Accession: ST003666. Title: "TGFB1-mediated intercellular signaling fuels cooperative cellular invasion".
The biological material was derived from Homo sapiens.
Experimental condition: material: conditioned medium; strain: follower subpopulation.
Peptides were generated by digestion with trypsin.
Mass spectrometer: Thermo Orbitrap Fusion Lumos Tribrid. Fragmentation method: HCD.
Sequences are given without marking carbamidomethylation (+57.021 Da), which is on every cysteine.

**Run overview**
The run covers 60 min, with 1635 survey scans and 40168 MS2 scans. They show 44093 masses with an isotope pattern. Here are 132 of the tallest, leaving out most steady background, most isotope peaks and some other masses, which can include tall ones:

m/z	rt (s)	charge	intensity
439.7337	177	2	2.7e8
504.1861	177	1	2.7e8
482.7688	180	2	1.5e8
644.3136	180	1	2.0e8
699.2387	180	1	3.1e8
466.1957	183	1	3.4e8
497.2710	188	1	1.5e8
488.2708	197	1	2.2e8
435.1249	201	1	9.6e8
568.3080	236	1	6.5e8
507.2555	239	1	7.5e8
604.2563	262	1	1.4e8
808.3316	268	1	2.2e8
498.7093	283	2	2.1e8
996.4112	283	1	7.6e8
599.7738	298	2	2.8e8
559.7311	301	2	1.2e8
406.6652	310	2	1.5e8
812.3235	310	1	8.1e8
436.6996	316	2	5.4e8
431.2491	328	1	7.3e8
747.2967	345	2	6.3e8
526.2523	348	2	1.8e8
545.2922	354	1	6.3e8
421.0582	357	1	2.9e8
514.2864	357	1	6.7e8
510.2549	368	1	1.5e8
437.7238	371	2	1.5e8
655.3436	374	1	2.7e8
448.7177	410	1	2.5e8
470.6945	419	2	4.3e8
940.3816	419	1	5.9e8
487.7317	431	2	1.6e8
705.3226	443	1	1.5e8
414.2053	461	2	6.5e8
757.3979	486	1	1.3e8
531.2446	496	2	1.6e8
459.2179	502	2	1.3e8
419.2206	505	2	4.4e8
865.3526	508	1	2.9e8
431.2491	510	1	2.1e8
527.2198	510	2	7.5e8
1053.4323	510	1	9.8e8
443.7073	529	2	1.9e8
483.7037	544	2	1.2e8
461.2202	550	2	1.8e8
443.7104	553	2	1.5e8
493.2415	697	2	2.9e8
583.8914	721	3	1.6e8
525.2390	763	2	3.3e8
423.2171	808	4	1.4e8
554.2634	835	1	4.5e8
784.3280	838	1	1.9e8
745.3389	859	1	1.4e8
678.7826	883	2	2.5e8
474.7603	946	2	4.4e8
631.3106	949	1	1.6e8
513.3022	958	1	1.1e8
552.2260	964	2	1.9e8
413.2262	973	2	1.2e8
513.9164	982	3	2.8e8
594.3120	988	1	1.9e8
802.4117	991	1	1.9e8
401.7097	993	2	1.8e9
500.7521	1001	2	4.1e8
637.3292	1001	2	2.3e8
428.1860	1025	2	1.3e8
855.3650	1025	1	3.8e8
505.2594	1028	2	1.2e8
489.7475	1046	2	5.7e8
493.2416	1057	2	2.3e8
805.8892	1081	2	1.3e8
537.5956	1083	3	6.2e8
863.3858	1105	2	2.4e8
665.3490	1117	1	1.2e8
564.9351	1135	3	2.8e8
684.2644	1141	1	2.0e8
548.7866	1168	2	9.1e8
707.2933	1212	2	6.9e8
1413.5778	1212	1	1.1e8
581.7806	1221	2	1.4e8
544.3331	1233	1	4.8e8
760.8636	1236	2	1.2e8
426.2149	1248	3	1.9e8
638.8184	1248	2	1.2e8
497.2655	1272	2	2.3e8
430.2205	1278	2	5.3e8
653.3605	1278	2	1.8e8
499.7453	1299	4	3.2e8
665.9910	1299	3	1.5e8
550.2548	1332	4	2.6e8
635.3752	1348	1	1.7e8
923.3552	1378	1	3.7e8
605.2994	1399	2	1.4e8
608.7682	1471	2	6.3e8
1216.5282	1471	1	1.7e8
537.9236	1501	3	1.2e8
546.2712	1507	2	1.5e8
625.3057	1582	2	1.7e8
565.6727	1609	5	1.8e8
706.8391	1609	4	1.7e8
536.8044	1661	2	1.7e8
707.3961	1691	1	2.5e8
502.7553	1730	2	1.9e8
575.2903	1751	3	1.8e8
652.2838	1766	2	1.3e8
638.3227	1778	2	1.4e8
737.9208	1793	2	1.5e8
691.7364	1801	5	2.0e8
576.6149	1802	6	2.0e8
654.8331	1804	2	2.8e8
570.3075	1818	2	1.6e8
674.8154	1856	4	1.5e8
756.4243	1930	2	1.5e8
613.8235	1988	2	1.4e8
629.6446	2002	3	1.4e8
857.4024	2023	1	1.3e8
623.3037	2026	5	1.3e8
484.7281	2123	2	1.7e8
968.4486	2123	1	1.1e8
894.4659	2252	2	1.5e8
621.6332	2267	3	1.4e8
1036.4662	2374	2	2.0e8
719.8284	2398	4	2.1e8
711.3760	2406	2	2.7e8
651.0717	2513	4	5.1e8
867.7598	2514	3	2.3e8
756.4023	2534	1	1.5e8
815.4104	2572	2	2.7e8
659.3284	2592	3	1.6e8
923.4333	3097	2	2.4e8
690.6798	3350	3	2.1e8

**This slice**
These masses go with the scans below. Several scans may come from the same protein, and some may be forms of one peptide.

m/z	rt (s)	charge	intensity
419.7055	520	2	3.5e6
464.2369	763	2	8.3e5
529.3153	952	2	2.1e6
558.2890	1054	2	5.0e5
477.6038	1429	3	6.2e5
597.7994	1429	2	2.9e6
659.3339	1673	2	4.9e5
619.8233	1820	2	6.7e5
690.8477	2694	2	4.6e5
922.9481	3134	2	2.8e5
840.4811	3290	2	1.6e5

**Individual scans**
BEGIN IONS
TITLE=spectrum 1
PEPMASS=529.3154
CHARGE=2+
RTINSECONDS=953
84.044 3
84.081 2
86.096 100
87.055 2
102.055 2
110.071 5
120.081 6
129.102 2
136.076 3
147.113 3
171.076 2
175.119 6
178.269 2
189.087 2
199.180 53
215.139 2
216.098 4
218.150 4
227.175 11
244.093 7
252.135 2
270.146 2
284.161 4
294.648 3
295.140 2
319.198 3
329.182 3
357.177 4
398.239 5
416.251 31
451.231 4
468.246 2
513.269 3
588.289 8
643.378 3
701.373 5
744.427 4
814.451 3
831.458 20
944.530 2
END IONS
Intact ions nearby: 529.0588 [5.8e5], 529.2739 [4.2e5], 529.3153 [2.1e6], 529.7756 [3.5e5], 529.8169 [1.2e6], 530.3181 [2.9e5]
Sequences that fit: {"IISTLNPTAK": 0.99}
Annotated peaks: 147.113 [y1 +K], 218.150 [y2 +A], 319.198 [y3 +T], 416.251 [y4 +P], 643.378 [y6 +LN], 744.427 [y7 +T], 831.458 [y8 +S], 227.175 [b2 +II], 129.102 [y1-H2O], 398.239 [y4-H2O], 513.269 [y5-NH3], 199.180 [a2], 171.076 [int. ST-H2O], 189.087 [int. ST], 215.139 [int. TL], 252.135 [int. PTA-H2O], 270.146 [int. PTA], 329.182 [int. TLN], 84.081 [imm. K-NH3], 86.096 [imm. L/I], 87.055 [imm. N]

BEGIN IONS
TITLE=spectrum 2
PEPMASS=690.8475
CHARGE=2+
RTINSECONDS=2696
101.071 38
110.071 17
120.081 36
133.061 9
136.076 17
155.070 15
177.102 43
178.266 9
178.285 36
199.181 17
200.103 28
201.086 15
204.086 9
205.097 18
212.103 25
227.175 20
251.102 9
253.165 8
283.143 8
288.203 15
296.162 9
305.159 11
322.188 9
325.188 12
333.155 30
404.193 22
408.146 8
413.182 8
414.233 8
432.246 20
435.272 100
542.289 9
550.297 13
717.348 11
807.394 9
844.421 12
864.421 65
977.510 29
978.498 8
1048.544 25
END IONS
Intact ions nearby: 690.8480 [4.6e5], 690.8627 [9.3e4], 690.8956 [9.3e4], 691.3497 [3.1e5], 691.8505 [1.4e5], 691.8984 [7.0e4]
Sequences that fit: {"GFQALGDAADIRF": 0.99}
Annotated peaks: 322.188 [y2 +RF], 435.272 [y3 +I], 550.297 [y4 +D], 807.394 [y7 +DAA], 864.421 [y8 +G], 977.510 [y9 +L], 1048.544 [y10 +A], 205.097 [b2 +GF], 333.155 [b3 +Q], 404.193 [b4 +A], 177.102 [a2], 305.159 [a3], 200.103 [int. QA], 101.071 [imm. Q], 120.081 [imm. F]

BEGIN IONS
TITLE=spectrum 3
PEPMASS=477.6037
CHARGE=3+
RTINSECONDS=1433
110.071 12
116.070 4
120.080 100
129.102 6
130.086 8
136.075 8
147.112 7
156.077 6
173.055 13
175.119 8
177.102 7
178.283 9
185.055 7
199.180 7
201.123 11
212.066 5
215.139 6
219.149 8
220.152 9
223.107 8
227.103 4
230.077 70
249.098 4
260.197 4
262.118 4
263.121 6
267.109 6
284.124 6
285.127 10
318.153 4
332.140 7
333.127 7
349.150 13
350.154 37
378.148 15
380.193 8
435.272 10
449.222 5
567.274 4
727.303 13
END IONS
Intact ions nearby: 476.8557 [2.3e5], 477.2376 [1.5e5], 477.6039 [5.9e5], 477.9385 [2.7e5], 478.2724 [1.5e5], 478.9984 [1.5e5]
Sequences that fit: {"IEHELHELGLLK": 0.40, "other": 0.60}
Annotated peaks: 147.112 [y1 +K], 260.197 [y2 +L], 380.193 [b3 +IEH], 129.102 [y1-H2O], 130.086 [y1-NH3], 215.139 [a2], 110.071 [imm. H]

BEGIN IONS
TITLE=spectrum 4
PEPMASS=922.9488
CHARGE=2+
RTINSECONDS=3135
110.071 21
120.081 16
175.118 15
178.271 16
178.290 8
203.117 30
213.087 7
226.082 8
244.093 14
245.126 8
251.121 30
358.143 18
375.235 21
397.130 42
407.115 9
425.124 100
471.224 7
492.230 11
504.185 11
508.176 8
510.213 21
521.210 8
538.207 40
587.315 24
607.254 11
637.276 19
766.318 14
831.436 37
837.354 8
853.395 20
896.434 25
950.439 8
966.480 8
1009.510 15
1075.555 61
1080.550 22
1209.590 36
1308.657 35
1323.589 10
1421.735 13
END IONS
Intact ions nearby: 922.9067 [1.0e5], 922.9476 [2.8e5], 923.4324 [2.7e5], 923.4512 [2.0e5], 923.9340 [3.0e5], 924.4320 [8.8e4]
Sequences that fit: {"GGEGQNGGLPFPFPDISR": 0.90}
Annotated peaks: 175.118 [y1 +R], 375.235 [y3 +IS], 587.315 [y5 +PD], 831.436 [y7 +PF], 1075.555 [y9 +PF], 244.093 [b3 +GGE], 245.126 [y2-NH3], 226.082 [b3-H2O], 120.081 [imm. F]
Probable co-eluting peptide: FMQDPMEIFVDDETK, 2+, precursor 922.91. Ions: 492.230 [y4], 607.254 [y5], 853.395 [y7], 966.480 [y8]

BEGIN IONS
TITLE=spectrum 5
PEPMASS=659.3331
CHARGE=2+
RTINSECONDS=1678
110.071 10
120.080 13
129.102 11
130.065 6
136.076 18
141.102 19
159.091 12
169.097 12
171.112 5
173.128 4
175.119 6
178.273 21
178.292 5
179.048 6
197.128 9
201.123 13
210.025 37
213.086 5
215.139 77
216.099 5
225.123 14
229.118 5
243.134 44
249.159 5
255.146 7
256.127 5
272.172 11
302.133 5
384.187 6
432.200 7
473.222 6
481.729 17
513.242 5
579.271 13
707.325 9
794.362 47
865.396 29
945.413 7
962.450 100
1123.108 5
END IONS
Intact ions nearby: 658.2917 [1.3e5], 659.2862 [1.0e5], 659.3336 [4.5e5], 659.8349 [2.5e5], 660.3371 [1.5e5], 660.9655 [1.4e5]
Sequences that fit: {"EIIPASQFCPR": 0.99}
Annotated peaks: 175.119 [y1 +R], 272.172 [y2 +P], 432.200 [y3 +C], 579.271 [y4 +F], 707.325 [y5 +Q], 794.362 [y6 +S], 865.396 [y7 +A], 962.450 [y8 +P], 481.729 [y8++], 243.134 [b2 +EI], 255.146 [y2-NH3], 225.123 [b2-H2O], 215.139 [a2], 141.102 [int. PA-CO], 169.097 [int. PA], 216.099 [int. SQ], 256.127 [int. PAS], 384.187 [int. PASQ], 120.080 [imm. F]

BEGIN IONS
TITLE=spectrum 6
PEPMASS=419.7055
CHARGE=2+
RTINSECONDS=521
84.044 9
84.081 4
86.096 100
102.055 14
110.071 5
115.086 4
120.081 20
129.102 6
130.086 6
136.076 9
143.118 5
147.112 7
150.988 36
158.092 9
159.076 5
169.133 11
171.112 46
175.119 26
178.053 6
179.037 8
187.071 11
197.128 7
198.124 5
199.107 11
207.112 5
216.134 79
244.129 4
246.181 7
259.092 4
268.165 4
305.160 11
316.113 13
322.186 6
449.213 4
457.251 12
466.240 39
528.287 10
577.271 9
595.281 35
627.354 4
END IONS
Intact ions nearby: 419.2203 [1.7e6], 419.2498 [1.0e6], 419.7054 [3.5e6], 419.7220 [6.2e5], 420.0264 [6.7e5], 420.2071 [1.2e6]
Sequences that fit: not identified

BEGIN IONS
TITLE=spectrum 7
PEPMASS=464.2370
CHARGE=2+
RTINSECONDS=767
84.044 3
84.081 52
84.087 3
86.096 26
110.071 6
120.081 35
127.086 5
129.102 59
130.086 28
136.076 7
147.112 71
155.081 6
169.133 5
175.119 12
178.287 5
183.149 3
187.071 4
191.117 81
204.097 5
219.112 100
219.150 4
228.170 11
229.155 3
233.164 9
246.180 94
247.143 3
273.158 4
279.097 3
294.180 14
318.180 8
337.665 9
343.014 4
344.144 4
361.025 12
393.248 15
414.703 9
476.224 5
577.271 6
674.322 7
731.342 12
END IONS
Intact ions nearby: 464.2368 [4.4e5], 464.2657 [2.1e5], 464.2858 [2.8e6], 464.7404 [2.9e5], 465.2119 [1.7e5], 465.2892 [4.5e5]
Sequences that fit: {"VPGPTWDR": 0.90}
Annotated peaks: 175.119 [y1 +R], 476.224 [y3 +WD], 577.271 [y4 +T], 674.322 [y5 +P], 337.665 [y5++], 731.342 [y6 +G], 414.703 [y7++ +P], 169.133 [a2]

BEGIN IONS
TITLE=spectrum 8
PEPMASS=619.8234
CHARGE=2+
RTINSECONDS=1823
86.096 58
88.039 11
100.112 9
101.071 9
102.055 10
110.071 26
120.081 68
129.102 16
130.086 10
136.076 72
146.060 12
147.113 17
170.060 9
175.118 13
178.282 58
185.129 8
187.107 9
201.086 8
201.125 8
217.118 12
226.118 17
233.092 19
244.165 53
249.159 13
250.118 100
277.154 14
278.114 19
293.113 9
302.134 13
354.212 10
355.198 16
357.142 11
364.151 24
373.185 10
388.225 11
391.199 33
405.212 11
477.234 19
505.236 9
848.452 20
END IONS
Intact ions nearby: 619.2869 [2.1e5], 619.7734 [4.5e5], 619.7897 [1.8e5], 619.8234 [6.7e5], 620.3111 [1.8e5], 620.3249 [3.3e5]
Sequences that fit: {"NYLAEYLQPK": 0.70, "other": 0.30}
Annotated peaks: 147.113 [y1 +K], 244.165 [y2 +P], 848.452 [y7], 278.114 [b2 +NY], 391.199 [b3 +L], 129.102 [y1-H2O], 130.086 [y1-NH3], 354.212 [y3-H2O], 355.198 [y3-NH3], 373.185 [b3-H2O], 250.118 [a2], 185.129 [int. LA], 201.086 [int. AE], 226.118 [int. QP], 249.159 [int. YL-CO], 277.154 [int. YL], 293.113 [int. EY], 364.151 [int. AEY], 405.212 [int. YLQ], 477.234 [int. YLAE], 86.096 [imm. L/I], 101.071 [imm. Q], 102.055 [imm. E], 136.076 [imm. Y]

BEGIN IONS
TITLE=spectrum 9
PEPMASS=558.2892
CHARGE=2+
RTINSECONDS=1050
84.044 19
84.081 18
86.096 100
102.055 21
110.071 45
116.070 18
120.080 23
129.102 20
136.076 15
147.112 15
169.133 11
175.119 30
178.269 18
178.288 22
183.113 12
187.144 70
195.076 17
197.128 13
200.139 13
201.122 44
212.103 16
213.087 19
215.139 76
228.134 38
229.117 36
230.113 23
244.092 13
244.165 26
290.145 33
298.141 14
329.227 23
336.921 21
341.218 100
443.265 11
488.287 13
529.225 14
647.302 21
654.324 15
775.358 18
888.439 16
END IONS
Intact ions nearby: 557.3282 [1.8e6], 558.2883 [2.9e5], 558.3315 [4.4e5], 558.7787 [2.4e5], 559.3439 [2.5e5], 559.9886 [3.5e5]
Sequences that fit: {"VGEDQVFPPK": 0.98}
Annotated peaks: 147.112 [y1 +K], 244.165 [y2 +P], 341.218 [y3 +P], 488.287 [y4 +F], 529.225 [b5], 775.358 [b7 +VF], 129.102 [a2], 84.044 [imm. E-H2O], 84.081 [imm. K-NH3], 102.055 [imm. E], 120.080 [imm. F]

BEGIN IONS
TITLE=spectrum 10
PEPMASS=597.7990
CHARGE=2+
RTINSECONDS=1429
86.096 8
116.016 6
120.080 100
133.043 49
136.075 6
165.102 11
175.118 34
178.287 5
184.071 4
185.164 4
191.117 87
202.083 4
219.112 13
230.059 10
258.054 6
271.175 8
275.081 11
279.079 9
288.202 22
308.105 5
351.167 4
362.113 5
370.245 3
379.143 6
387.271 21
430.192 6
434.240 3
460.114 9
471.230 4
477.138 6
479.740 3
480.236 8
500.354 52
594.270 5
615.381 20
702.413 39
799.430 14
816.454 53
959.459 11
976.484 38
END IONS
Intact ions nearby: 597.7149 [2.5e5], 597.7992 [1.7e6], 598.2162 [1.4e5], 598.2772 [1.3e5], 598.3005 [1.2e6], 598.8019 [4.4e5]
Sequences that fit: {"AFCNSDLVIR": 0.85, "AFCNSDIVIR": 0.10}
The sequence fits with Ile and with Leu.
Annotated peaks under the best match: 175.118 [y1 +R], 288.202 [y2 +I], 387.271 [y3 +V], 500.354 [y4 +L], 615.381 [y5 +D], 702.413 [y6 +S], 816.454 [y7 +N], 976.484 [y8 +C], 219.112 [b2 +AF], 379.143 [b3 +C], 271.175 [y2-NH3], 370.245 [y3-NH3], 799.430 [y7-NH3], 959.459 [y8-NH3], 479.740 [y8-H2O++], 480.236 [y8-NH3++], 191.117 [a2], 184.071 [int. NS-H2O], 202.083 [int. NS], 275.081 [int. CN], 308.105 [int. FC], 362.113 [int. CNS], 430.192 [int. NSDL], 477.138 [int. CNSD], 86.096 [imm. L/I], 120.080 [imm. F], 133.043 [imm. C(cam)]

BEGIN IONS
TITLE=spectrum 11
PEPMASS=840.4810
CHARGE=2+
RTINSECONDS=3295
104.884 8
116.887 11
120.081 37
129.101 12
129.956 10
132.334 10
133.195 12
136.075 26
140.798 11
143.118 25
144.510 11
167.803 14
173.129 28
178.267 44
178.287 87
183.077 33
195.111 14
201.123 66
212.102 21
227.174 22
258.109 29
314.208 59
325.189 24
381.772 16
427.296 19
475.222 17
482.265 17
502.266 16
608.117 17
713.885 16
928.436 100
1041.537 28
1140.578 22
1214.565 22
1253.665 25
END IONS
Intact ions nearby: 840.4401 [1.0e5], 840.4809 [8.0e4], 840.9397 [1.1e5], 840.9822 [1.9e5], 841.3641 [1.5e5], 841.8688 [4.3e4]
Sequences that fit: {"TVLIIVIPVDDETPR": 0.99}
Annotated peaks: 502.266 [y4], 928.436 [y8], 1041.537 [y9 +I], 1140.578 [y10 +V], 1253.665 [y11 +I], 201.123 [b2 +TV], 314.208 [b3 +L], 427.296 [b4 +I], 173.129 [a2]

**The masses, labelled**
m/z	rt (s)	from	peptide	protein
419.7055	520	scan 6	unassigned	-
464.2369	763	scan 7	VPGPTWDR	DHX9
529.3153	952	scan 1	IISTLNPTAK	QPCT
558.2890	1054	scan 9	VGEDQVFPPK	TGFBR3
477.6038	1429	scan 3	IEHELHELGLLK (only a guess)	QPCT, if the peptide is right
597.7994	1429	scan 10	AFCNSDLVIR	TIMP1 (or a close relative)
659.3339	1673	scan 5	EIIPASQFCPR	CXCL10
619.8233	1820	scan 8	NYLAEYLQPK (uncertain)	TGFBR3, if the peptide is right
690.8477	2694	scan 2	GFQALGDAADIRF	TIMP1
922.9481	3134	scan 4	GGEGQNGGLPFPFPDISR	TGFBR3
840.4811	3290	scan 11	TVLIIVIPVDDETPR	FREM2

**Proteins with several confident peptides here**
- Scans 2 and 10: 2 peptides of Metalloproteinase inhibitor 1 (TIMP1, P01033). These scans cover residues 34-43 and 71-83 of its 207 residues. 1 of the peptides could also come from a close relative.
- Scans 4 and 9: 2 peptides of Transforming growth factor beta receptor type 3 (TGFBR3, Q03167). These scans cover residues 187-196 and 393-410 of its 851 residues. Scan 8 may belong here too.